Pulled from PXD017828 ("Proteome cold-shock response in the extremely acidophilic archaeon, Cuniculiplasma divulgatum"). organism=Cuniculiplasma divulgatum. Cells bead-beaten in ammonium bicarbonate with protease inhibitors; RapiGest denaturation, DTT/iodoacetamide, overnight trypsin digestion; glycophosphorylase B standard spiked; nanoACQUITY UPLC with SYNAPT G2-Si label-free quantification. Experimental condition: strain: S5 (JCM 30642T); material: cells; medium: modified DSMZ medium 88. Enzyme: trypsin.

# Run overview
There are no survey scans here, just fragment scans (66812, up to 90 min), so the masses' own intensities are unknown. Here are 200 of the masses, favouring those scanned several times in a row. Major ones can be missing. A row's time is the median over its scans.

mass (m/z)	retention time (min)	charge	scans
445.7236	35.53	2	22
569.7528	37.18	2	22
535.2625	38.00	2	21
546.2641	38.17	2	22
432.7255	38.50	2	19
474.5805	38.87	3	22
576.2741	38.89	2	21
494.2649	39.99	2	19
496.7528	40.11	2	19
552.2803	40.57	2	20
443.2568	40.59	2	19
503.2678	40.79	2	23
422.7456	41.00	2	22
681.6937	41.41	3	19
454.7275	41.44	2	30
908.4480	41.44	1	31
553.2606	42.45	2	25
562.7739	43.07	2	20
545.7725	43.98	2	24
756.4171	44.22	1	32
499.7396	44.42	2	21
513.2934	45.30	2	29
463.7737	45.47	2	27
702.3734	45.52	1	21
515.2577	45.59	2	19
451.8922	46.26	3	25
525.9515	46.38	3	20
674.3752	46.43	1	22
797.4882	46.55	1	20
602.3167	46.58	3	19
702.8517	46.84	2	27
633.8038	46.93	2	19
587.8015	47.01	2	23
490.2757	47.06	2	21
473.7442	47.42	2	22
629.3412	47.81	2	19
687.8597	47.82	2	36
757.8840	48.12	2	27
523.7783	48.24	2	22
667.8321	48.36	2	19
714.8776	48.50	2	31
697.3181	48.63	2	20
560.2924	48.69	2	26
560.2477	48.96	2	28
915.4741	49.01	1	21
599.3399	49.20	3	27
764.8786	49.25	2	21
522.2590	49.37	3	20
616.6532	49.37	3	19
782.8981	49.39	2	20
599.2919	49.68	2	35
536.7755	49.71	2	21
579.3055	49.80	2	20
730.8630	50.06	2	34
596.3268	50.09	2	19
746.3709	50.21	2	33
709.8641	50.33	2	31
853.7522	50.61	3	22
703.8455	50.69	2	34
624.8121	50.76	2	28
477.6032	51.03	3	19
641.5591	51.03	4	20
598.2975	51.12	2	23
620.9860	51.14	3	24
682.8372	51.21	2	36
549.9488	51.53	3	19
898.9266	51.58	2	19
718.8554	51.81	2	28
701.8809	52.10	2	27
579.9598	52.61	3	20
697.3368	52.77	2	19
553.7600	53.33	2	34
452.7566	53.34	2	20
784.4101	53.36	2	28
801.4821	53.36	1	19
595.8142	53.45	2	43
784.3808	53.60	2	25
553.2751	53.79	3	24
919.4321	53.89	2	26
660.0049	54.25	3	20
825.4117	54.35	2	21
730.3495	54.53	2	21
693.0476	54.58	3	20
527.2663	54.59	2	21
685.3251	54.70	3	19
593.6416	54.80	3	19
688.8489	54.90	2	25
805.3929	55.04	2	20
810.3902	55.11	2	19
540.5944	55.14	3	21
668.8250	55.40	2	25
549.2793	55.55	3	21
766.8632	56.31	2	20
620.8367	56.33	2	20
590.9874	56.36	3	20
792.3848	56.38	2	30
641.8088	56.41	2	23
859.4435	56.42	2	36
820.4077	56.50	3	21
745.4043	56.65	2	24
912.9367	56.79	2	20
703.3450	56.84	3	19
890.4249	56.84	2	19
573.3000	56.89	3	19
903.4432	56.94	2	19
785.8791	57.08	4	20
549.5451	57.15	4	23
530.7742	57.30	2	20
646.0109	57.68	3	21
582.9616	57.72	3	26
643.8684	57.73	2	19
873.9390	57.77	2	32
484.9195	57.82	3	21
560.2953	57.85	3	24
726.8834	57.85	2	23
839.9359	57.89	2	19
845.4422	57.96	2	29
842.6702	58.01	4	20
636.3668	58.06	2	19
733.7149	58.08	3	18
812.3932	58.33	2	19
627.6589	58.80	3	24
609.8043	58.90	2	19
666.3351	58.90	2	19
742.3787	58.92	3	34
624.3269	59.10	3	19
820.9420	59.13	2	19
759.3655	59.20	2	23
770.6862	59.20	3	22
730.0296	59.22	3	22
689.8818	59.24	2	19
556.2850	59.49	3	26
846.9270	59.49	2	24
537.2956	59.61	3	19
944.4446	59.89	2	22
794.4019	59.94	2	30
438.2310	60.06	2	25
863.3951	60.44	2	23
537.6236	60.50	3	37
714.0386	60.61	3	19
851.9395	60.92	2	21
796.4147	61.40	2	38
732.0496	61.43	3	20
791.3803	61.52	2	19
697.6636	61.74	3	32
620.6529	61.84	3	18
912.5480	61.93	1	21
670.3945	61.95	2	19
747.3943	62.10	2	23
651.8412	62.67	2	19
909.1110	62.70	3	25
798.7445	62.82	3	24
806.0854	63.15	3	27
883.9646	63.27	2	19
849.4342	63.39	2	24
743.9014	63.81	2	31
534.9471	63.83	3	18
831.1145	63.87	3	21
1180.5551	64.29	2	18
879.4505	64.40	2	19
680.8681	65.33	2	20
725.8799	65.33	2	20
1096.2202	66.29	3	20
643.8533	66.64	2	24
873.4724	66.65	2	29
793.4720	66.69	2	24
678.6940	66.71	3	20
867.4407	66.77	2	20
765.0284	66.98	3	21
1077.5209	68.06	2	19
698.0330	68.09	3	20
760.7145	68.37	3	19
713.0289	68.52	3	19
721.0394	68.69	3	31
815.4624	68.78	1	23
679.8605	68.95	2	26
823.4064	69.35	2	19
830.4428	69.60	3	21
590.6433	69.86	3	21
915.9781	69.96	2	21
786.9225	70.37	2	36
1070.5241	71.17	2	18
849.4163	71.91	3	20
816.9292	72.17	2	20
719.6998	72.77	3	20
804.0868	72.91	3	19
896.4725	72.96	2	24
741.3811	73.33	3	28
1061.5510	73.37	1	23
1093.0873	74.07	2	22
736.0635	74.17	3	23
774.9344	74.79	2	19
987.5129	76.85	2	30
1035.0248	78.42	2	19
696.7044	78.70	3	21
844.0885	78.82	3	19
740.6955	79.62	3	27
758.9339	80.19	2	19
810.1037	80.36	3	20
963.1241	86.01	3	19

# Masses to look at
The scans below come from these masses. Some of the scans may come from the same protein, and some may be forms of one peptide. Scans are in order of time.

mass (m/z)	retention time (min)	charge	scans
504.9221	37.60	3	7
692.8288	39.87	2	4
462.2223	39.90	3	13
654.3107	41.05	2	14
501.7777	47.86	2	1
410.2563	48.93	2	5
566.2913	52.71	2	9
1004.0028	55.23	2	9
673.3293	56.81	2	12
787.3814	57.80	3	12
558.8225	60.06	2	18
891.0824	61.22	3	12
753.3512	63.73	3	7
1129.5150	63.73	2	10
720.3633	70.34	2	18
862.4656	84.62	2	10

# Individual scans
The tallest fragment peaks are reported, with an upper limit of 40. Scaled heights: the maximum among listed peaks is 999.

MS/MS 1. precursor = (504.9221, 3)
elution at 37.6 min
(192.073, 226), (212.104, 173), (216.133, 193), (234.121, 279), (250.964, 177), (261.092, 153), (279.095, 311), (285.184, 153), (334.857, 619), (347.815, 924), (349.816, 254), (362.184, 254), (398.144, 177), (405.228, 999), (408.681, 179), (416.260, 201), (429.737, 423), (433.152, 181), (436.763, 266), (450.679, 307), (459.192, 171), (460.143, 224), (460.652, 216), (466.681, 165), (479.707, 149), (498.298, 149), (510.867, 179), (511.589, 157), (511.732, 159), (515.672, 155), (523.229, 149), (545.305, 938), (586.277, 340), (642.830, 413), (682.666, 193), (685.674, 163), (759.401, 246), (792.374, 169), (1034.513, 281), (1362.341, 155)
Annotation: 792.374: y7 | 1034.513: y9 +EL | 586.277: y10^2+ +H | 642.830: y11^2+ +I
First choice: VEIHELGDEESKK (confidence 90%)
Protein: Thiol-disulfide isomerase or thioredoxin (CPM_0174, A0A1N5SFS7)

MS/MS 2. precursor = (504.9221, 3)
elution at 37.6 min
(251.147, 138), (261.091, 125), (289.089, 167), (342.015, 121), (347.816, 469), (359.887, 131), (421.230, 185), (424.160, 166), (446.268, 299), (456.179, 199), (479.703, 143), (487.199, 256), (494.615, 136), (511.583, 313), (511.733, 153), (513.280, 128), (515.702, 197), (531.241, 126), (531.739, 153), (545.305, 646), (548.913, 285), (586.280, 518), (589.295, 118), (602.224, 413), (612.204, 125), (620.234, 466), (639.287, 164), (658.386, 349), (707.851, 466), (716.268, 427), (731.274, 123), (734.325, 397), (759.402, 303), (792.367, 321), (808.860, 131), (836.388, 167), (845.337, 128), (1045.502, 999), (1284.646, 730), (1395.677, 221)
Annotation: 792.367: y7 | 586.280: y10^2+ +HEL | 1284.646: y11 +I | 511.733: b9^2+ | 1395.677: y12-H2O
First choice: VEIHELGDEESKK (confidence 90%)
Protein: Thiol-disulfide isomerase or thioredoxin (CPM_0174, A0A1N5SFS7)

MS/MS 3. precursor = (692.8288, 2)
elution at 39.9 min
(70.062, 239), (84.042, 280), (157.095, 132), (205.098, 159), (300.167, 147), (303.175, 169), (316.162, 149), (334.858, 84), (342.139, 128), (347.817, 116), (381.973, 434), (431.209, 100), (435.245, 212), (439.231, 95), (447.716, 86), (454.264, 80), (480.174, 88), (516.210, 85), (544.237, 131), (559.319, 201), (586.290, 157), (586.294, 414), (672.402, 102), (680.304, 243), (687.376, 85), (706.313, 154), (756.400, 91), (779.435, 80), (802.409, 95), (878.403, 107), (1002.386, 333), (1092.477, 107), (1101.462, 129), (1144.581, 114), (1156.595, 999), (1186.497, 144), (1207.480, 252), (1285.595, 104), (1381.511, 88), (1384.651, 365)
Annotation: 1285.595: y11 | 1384.651: p
First choice: VEIHELGDEESK (confidence 60%); else none of these (confidence 40%)
Protein: Thiol-disulfide isomerase or thioredoxin (CPM_0174, A0A1N5SFS7), if the peptide is right

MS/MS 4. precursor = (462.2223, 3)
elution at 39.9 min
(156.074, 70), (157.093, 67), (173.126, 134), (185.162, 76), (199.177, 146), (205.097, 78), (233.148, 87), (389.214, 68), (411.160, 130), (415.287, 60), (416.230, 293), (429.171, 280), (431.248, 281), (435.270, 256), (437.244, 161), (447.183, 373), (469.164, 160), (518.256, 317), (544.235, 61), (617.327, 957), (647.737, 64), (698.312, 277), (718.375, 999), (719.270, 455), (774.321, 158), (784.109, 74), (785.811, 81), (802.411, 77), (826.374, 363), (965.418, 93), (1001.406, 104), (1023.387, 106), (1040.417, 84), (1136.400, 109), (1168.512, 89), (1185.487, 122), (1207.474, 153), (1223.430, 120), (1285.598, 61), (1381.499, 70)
Annotation: 1285.598: y11
First choice: VEIHELGDEESK (confidence 60%); else none of these (confidence 40%)
Protein: Thiol-disulfide isomerase or thioredoxin (CPM_0174, A0A1N5SFS7), if the peptide is right

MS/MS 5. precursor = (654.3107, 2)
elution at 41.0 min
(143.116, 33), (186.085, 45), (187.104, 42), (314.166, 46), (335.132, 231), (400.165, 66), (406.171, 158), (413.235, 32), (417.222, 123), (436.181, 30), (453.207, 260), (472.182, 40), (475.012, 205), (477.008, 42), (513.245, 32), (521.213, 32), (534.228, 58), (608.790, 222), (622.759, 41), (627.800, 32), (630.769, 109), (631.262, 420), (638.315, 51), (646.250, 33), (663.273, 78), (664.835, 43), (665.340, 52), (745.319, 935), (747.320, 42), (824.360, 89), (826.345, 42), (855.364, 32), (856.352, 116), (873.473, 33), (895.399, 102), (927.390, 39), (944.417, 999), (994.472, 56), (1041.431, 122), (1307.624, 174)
Annotation: 824.360: y8 | 895.399: y9 +A | 994.472: y10 +V | 314.166: b3 +DVV | 413.235: b4 +V | 1307.624: p
First choice: DVVVAGGTESMSR (confidence 90%)
Protein: Acetyl-CoA C-acetyltransferase (CPM_0852, A0A1N5U8W6)

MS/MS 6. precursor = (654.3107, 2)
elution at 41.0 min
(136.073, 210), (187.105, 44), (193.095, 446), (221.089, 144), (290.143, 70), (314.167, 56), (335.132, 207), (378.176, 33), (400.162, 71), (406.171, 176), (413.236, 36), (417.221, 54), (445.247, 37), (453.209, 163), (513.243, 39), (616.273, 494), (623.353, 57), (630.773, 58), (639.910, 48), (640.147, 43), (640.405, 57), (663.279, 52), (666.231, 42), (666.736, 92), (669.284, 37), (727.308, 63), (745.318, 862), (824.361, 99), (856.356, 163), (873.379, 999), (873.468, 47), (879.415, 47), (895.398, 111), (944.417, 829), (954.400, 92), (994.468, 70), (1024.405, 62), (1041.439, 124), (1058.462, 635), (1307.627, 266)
Same precursor as scan 5 and at about the same time. Shared peaks include scan 5's b4, y8, y9 and y10.
Annotation: 824.361: y8 | 895.398: y9 +A | 994.468: y10 +V | 413.236: b4 | 1307.627: p
First choice: DVVVAGGTESMSR (confidence 90%)
Protein: Acetyl-CoA C-acetyltransferase (CPM_0852, A0A1N5U8W6)

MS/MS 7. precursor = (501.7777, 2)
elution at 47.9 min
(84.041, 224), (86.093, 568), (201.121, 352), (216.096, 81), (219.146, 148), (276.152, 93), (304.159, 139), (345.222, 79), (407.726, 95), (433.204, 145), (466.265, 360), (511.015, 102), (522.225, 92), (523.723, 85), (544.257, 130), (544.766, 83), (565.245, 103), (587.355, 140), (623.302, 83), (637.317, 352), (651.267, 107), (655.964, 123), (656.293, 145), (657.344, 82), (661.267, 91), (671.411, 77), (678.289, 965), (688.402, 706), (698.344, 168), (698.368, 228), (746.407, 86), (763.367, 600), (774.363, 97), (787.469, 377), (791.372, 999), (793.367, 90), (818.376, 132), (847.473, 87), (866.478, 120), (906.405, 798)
Annotation: 345.222: y3 +LGR | 587.355: y5 +IE | 688.402: y6 +T | 787.469: y7 +V | 216.096: b2 +NT
First choice: NTVTIELGR (confidence 90%)
Protein: Major cell surface glycoprotein (CSP5_1764, A0A1N5WEG9)

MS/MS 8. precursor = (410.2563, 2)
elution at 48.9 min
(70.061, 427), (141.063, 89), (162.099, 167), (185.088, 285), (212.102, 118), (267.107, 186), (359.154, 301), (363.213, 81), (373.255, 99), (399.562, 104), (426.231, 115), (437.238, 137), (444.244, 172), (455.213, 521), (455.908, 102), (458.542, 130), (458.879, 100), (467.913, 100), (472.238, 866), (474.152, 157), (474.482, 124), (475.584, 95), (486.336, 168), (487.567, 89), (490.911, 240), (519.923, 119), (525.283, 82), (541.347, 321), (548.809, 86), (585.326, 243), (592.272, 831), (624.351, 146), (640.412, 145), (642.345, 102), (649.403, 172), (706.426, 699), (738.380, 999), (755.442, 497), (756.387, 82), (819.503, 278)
Annotation: 373.255: y3 +VVR | 486.336: y4 +I | 649.403: y5 +Y | 706.426: y6 +G | 819.503: p
First choice: LGYIVVR (confidence 90%)
Protein: Large ribosomal subunit protein eL15 (rpl15e, A0A1N5T5S8)

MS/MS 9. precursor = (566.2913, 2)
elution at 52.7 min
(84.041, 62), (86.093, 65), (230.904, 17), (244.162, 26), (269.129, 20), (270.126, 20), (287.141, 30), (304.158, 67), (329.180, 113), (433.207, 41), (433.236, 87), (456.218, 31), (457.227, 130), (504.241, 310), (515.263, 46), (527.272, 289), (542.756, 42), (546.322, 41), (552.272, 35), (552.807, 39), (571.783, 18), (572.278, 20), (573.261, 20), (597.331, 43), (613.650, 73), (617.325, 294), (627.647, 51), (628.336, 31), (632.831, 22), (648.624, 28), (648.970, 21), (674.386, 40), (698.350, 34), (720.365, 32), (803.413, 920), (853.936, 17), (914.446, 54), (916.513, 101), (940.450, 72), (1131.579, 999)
Annotation: 304.158: y2 +ER | 433.207: y3 +E | 504.241: y4 +A | 617.325: y5 +I | 803.413: y6 +W | 329.180: b3 +SIQ | 515.263: b4 +W | 628.336: b5 +I | 914.446: y7-NH3 | 457.227: y7-H2O^2+ | 940.450: b8-NH3 | 1131.579: p
First choice: SIQWIAEER (confidence 99%)
Protein: Large ribosomal subunit protein eL15 (rpl15e, A0A1N5T5S8)

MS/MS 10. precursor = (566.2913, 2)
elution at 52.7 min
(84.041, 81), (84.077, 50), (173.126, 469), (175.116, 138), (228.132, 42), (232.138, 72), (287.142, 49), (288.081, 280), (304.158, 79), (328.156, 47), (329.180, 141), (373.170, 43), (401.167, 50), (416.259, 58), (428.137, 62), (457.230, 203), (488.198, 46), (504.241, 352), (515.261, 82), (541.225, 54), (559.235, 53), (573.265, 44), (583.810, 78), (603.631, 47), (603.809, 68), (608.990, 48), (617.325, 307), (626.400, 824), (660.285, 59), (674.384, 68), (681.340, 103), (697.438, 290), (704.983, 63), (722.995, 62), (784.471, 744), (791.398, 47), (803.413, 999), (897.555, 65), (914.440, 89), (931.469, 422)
The same precursor as scan 9 and at about the same time. Shared peaks include scan 9's b3, b4, y2, y4, y5 and y6.
Annotation: 175.116: y1 +R | 304.158: y2 +E | 504.241: y4 +AE | 617.325: y5 +I | 803.413: y6 +W | 931.469: y7 +Q | 329.180: b3 +SIQ | 515.261: b4 +W | 914.440: y7-NH3 | 457.230: y7-H2O^2+ | 173.126: a2
First choice: SIQWIAEER (confidence 99%)
Protein: Large ribosomal subunit protein eL15 (rpl15e, A0A1N5T5S8)

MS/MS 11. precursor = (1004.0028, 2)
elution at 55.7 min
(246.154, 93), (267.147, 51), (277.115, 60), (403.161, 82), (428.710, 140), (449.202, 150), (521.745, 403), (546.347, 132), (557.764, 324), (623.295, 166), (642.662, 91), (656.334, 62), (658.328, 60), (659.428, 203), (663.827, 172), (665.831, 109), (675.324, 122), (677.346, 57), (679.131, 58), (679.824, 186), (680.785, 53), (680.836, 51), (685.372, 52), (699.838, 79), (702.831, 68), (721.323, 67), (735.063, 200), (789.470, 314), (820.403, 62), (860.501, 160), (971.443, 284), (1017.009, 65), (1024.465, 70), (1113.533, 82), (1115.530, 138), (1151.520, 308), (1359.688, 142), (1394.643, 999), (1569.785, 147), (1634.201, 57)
Annotation: none
First choice: no peptide assigned

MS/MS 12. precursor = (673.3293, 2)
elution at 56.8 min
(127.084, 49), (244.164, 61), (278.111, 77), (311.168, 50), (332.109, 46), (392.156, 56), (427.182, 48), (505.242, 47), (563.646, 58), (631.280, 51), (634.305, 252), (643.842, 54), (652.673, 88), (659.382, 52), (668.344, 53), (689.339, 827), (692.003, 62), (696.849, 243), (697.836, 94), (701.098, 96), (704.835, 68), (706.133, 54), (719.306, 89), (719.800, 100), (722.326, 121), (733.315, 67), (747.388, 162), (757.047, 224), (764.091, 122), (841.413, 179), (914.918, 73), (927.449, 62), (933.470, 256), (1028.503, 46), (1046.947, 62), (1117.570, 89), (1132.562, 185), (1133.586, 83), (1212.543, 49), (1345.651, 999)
Annotation: 244.164: y2 +PK | 841.413: y7 | 278.111: b2 +YN | 392.156: b3 +N | 505.242: b4 +I | 722.326: b6-NH3
First choice: YNNISFSEFPK (confidence 90%)
Protein: Phosphatase (CPM_0802, A0A1N5U5P8)

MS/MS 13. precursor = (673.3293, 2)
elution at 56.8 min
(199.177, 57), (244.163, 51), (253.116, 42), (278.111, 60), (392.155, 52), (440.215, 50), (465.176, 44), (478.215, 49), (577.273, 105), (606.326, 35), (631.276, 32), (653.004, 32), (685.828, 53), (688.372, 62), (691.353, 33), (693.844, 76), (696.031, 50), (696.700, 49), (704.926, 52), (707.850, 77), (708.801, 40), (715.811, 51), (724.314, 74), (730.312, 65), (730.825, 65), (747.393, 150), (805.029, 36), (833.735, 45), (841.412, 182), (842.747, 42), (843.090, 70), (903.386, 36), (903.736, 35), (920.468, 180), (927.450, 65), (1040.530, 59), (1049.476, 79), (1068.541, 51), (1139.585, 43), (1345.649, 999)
The same precursor as scan 12 and at about the same time. Recurring here: that scan's b2, b3, y2 and y7.
Annotation: 244.163: y2 +PK | 841.412: y7 | 1068.541: y9 +NI | 278.111: b2 +YN | 392.155: b3 +N
First choice: YNNISFSEFPK (confidence 90%)
Protein: Phosphatase (CPM_0802, A0A1N5U5P8)

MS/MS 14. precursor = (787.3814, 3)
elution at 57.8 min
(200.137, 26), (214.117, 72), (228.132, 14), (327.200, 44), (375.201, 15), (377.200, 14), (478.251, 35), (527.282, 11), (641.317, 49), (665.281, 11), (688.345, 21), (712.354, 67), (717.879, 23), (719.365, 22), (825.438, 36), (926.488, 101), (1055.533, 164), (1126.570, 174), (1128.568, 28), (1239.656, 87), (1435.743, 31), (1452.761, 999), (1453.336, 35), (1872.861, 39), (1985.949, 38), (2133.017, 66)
Annotation: 1872.861: y16 | 1985.949: y17 +I | 2133.017: y18 +F | 375.201: b3 +NLF | 200.137: a2
First choice: NLFISTETDETYKEPMNSIK (confidence 60%); else none of these (confidence 40%)
Protein: DUF5611 domain-containing protein (CPM_1684, A0A1R4A933), if the peptide is right

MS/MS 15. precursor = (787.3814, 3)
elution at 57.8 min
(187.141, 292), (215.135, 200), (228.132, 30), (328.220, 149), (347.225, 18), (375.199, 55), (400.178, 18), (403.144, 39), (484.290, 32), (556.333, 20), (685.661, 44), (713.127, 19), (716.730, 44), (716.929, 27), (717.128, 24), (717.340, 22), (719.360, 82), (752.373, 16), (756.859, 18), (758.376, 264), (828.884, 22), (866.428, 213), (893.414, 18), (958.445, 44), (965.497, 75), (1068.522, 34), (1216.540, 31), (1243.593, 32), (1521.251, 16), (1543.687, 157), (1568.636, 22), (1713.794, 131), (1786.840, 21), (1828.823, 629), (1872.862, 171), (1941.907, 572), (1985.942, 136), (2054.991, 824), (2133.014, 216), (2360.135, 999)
Annotation: 347.225: y3 +SIK | 893.414: y15^2+ | 1872.862: y16 +S | 1985.942: y17 +I | 2133.014: y18 +F | 228.132: b2 +NL | 375.199: b3 +F | 2360.135: p
First choice: NLFISTETDETYKEPMNSIK (confidence 90%)
Protein: DUF5611 domain-containing protein (CPM_1684, A0A1R4A933)

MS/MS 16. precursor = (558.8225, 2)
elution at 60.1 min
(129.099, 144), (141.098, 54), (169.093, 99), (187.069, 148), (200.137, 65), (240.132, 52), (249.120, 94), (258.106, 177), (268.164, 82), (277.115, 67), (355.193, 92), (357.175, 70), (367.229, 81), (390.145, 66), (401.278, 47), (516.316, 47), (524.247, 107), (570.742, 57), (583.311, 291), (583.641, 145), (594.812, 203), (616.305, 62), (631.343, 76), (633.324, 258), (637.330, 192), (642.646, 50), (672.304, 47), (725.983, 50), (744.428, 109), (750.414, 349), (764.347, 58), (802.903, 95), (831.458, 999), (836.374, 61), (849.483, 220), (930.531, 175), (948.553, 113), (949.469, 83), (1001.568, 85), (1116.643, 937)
Annotation: 524.247: y4 | 637.330: y5 +L | 750.414: y6 +I | 849.483: y7 +V | 948.553: y8 +V | 268.164: b3 +APV | 1116.643: p
First choice: APVVILFSDR (confidence 99%)
Protein: Thiol-disulfide isomerase or thioredoxin (CPM_0174, A0A1N5SFS7)

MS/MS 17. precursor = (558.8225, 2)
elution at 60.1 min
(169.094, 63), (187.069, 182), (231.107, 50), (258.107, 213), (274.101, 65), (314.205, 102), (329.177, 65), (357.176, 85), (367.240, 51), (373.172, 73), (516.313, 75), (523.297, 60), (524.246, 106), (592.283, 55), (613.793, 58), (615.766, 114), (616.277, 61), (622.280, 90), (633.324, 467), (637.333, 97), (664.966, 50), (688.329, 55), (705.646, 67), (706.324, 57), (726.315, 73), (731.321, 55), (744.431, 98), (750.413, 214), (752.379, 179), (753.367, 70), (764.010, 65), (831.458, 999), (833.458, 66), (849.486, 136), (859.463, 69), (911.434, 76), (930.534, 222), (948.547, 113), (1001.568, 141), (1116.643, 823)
Same precursor as scan 16 and at about the same time. The peaks in common include that scan's y4, y5, y6, y7 and y8.
Annotation: 524.246: y4 | 637.333: y5 +L | 750.413: y6 +I | 849.486: y7 +V | 948.547: y8 +V | 523.297: y9^2+ +P | 169.094: b2 +AP | 367.240: b4 +VV | 831.458: y7-H2O | 930.534: y8-H2O | 1116.643: p
First choice: APVVILFSDR (confidence 99%)
Protein: Thiol-disulfide isomerase or thioredoxin (CPM_0174, A0A1N5SFS7)

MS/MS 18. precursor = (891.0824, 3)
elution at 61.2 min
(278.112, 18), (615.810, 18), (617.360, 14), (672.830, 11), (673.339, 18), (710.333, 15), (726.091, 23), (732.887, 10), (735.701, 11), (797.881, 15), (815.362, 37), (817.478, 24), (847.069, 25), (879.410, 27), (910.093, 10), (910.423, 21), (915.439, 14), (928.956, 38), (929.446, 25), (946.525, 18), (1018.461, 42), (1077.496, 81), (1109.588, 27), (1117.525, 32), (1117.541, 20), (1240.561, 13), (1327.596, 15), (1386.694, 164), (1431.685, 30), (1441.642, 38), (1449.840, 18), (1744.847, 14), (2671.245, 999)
Annotation: 815.362: y7 | 1077.496: y9 +YV | 1240.561: y10 +Y | 1327.596: y11 +S | 1441.642: y12 +N | 1018.461: b9 | 1117.525: b10 +V | 615.810: b11^2+ +L | 672.830: b12^2+ +N | 1431.685: b13 +S | 797.881: b14^2+ +Y | 879.410: b15^2+ +Y | 928.956: b16^2+ +V | 2671.245: p
First choice: AADRYPNTEVLNSYYVGEDGFYK (confidence 90%)
Protein: Large ribosomal subunit protein eL15 (rpl15e, A0A1N5T5S8)

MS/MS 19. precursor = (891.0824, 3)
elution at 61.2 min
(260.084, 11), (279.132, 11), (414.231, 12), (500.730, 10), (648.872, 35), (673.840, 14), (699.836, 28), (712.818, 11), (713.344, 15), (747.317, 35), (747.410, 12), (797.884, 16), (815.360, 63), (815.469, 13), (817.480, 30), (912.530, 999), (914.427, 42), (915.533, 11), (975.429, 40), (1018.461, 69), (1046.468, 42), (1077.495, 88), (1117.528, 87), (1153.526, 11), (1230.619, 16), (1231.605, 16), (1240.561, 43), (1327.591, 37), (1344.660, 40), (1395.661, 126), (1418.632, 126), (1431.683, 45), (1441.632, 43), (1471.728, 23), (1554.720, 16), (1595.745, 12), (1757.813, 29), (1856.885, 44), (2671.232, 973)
Same precursor as scan 18 and at about the same time. Recurring here: that scan's b10, b13, b14^2+, y7, y9, y10, y11 and y12.
Annotation: 815.360: y7 | 914.427: y8 +V | 1077.495: y9 +Y | 1240.561: y10 +Y | 1327.591: y11 +S | 1441.632: y12 +N | 1554.720: y13 +L | 1018.461: b9 | 1117.528: b10 +V | 1230.619: b11 +L | 1344.660: b12 +N | 1431.683: b13 +S | 797.884: b14^2+ +Y | 1757.813: b15 +Y | 1856.885: b16 +V | 500.730: b9-H2O^2+ | 2671.232: p
First choice: AADRYPNTEVLNSYYVGEDGFYK (confidence 90%)
Protein: Large ribosomal subunit protein eL15 (rpl15e, A0A1N5T5S8)

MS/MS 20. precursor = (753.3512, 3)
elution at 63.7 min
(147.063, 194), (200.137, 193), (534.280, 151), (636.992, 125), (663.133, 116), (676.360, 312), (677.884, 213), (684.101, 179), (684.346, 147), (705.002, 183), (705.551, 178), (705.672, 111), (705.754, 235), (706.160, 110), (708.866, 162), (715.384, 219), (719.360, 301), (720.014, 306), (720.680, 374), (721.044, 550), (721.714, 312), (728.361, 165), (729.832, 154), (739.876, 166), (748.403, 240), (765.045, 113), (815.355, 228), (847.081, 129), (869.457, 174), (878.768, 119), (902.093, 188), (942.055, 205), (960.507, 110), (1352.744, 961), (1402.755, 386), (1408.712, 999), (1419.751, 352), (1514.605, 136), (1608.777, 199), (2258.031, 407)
Annotation: 815.355: y7 | 2258.031: p
First choice: YPNTEVLNSYYVGEDGFYK (confidence 60%); else none of these (confidence 40%)
Protein: Large ribosomal subunit protein eL15 (rpl15e, A0A1N5T5S8), if the peptide is right

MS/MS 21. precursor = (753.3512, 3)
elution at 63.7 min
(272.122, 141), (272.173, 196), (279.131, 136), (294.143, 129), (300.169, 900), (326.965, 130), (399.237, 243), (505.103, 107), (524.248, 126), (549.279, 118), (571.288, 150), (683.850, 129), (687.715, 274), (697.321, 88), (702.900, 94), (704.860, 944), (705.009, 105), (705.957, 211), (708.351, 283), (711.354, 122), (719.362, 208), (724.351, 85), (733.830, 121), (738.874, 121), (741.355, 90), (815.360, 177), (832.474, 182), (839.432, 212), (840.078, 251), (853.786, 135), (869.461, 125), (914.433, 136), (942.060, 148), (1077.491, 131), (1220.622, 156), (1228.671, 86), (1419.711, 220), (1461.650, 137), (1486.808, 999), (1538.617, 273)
Against scan 19, the neutral mass is about 413.19 Da lighter. Shared peaks include that scan's y7, y8 and y9.
Annotation: 815.360: y7 | 914.433: y8 +V | 1077.491: y9 +Y
First choice: YPNTEVLNSYYVGEDGFYK (confidence 60%); else none of these (confidence 40%)
Protein: Large ribosomal subunit protein eL15 (rpl15e, A0A1N5T5S8), if the peptide is right

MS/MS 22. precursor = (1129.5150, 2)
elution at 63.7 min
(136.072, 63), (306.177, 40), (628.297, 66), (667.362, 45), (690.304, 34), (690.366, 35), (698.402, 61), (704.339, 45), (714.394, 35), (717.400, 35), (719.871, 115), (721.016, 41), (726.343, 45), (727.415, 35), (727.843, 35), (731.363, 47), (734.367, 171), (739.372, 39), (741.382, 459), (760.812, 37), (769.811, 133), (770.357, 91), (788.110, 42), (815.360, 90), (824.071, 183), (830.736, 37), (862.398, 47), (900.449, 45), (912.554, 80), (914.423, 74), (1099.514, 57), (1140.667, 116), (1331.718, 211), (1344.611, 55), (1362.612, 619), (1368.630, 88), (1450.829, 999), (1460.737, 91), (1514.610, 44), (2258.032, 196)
Compared with scan 19, this peptide measures about 413.21 Da lighter. The peaks in common include that scan's y7 and y8. Moved by the same mass: scan 19's b15 to 1344.611 (b11 here).
Annotation: 815.360: y7 | 914.423: y8 +V | 704.339: b6 | 1344.611: b11 | 2258.032: p
First choice: YPNTEVLNSYYVGEDGFYK (confidence 60%); else none of these (confidence 40%)
Protein: Large ribosomal subunit protein eL15 (rpl15e, A0A1N5T5S8), if the peptide is right

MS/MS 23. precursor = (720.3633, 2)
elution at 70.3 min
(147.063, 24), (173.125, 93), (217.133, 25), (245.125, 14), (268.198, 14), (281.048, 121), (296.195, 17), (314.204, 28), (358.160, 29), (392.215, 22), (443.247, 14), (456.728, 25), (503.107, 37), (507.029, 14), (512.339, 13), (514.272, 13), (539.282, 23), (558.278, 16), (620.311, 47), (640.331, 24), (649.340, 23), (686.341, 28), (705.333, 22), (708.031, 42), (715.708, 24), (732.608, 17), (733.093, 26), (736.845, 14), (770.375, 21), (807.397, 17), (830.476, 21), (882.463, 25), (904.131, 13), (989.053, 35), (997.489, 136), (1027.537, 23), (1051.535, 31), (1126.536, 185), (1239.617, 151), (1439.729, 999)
Annotation: 392.215: y4 | 539.282: y5 +F | 640.331: y6 +T | 882.463: y8 +IE | 997.489: y9 +D | 1126.536: y10 +E | 1239.617: y11 +I | 620.311: y11^2+ | 314.204: b3 +SII | 443.247: b4 +E | 558.278: b5 +D | 296.195: b3-H2O | 173.125: a2 | 1439.729: p | 358.160: int(IED)
First choice: SIIEDIETFSTGK (confidence 99%)
Protein: Thiol-disulfide isomerase or thioredoxin (CPM_0174, A0A1N5SFS7)

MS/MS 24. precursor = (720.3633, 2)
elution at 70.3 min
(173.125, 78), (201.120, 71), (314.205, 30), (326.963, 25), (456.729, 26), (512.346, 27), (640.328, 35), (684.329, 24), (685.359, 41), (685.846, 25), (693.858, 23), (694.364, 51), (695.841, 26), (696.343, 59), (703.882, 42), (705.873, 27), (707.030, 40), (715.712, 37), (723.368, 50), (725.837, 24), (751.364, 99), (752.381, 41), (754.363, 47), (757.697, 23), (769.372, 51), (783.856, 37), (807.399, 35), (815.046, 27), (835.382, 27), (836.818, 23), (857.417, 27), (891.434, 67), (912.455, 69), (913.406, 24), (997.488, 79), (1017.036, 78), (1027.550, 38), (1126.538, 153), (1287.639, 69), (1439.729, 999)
The same precursor as scan 23 and at about the same time. The peaks in common include scan 23's b3, y6, y9 and y10.
Annotation: 640.328: y6 | 769.372: y7 +E | 997.488: y9 +DI | 1126.538: y10 +E | 201.120: b2 +SI | 314.205: b3 +I | 751.364: y7-H2O | 173.125: a2 | 1439.729: p
First choice: SIIEDIETFSTGK (confidence 90%)
Protein: Thiol-disulfide isomerase or thioredoxin (CPM_0174, A0A1N5SFS7)

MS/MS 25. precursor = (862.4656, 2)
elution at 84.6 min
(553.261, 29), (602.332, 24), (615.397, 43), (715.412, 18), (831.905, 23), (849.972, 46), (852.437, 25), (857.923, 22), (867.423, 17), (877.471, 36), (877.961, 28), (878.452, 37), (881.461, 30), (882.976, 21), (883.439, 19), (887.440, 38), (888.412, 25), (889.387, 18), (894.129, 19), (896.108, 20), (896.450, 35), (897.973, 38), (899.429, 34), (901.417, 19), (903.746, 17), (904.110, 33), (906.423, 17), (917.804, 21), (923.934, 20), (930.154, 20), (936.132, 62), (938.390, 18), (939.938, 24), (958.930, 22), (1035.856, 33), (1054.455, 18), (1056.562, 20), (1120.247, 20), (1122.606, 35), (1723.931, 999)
Annotation: 553.261: y5 | 896.450: y8 +ELT | 1122.606: y10 +LL | 602.332: b5 | 715.412: b6 +L | 1723.931: p
First choice: IFNNLLLELTGFDSK (confidence 90%)
Protein: DUF5611 domain-containing protein (CPM_1684, A0A1R4A933)

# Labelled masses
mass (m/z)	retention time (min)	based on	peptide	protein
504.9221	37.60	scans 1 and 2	VEIHELGDEESKK	Thiol-disulfide isomerase or thioredoxin (A0A1N5SFS7)
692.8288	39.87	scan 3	VEIHELGDEESK (uncertain)	Thiol-disulfide isomerase or thioredoxin (A0A1N5SFS7), if the peptide is right
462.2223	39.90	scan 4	VEIHELGDEESK (uncertain)	Thiol-disulfide isomerase or thioredoxin (A0A1N5SFS7), if the peptide is right
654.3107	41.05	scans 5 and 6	DVVVAGGTESMSR	Acetyl-CoA C-acetyltransferase (A0A1N5U8W6)
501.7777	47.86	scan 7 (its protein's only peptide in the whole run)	NTVTIELGR	Major cell surface glycoprotein (A0A1N5WEG9) (rests on one peptide)
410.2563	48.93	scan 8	LGYIVVR	rpl15e
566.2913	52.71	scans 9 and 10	SIQWIAEER	rpl15e
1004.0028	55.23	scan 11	no label	-
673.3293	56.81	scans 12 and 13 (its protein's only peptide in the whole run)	YNNISFSEFPK	Phosphatase (A0A1N5U5P8) (rests on one peptide)
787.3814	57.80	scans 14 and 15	NLFISTETDETYKEPMNSIK	DUF5611 domain-containing protein (A0A1R4A933)
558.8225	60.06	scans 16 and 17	APVVILFSDR	Thiol-disulfide isomerase or thioredoxin (A0A1N5SFS7)
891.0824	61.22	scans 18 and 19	AADRYPNTEVLNSYYVGEDGFYK	rpl15e
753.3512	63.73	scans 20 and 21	YPNTEVLNSYYVGEDGFYK (uncertain)	rpl15e, if the peptide is right
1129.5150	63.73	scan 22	YPNTEVLNSYYVGEDGFYK (uncertain)	rpl15e, if the peptide is right
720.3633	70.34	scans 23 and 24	SIIEDIETFSTGK	Thiol-disulfide isomerase or thioredoxin (A0A1N5SFS7)
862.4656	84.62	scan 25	IFNNLLLELTGFDSK	DUF5611 domain-containing protein (A0A1R4A933)

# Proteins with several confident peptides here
- Scans 1, 2, 16, 17, 23 and 24: 3 peptides of Thiol-disulfide isomerase or thioredoxin (CPM_0174, A0A1N5SFS7). These scans cover residues 81-93, 99-108 and 127-139 of its 242 residues. Scans 3 and 4 may belong here too.
- Scans 8, 9, 10, 18 and 19: 3 peptides of Large ribosomal subunit protein eL15 (rpl15e, A0A1N5T5S8). These scans cover residues 61-67 and 99-130 of its 198 residues. Scans 20, 21 and 22 may belong here too.
- Scans 15 and 25: 2 peptides of DUF5611 domain-containing protein (CPM_1684, A0A1R4A933). These scans cover residues 53-87 of its 96 residues. Scan 14 may belong here too.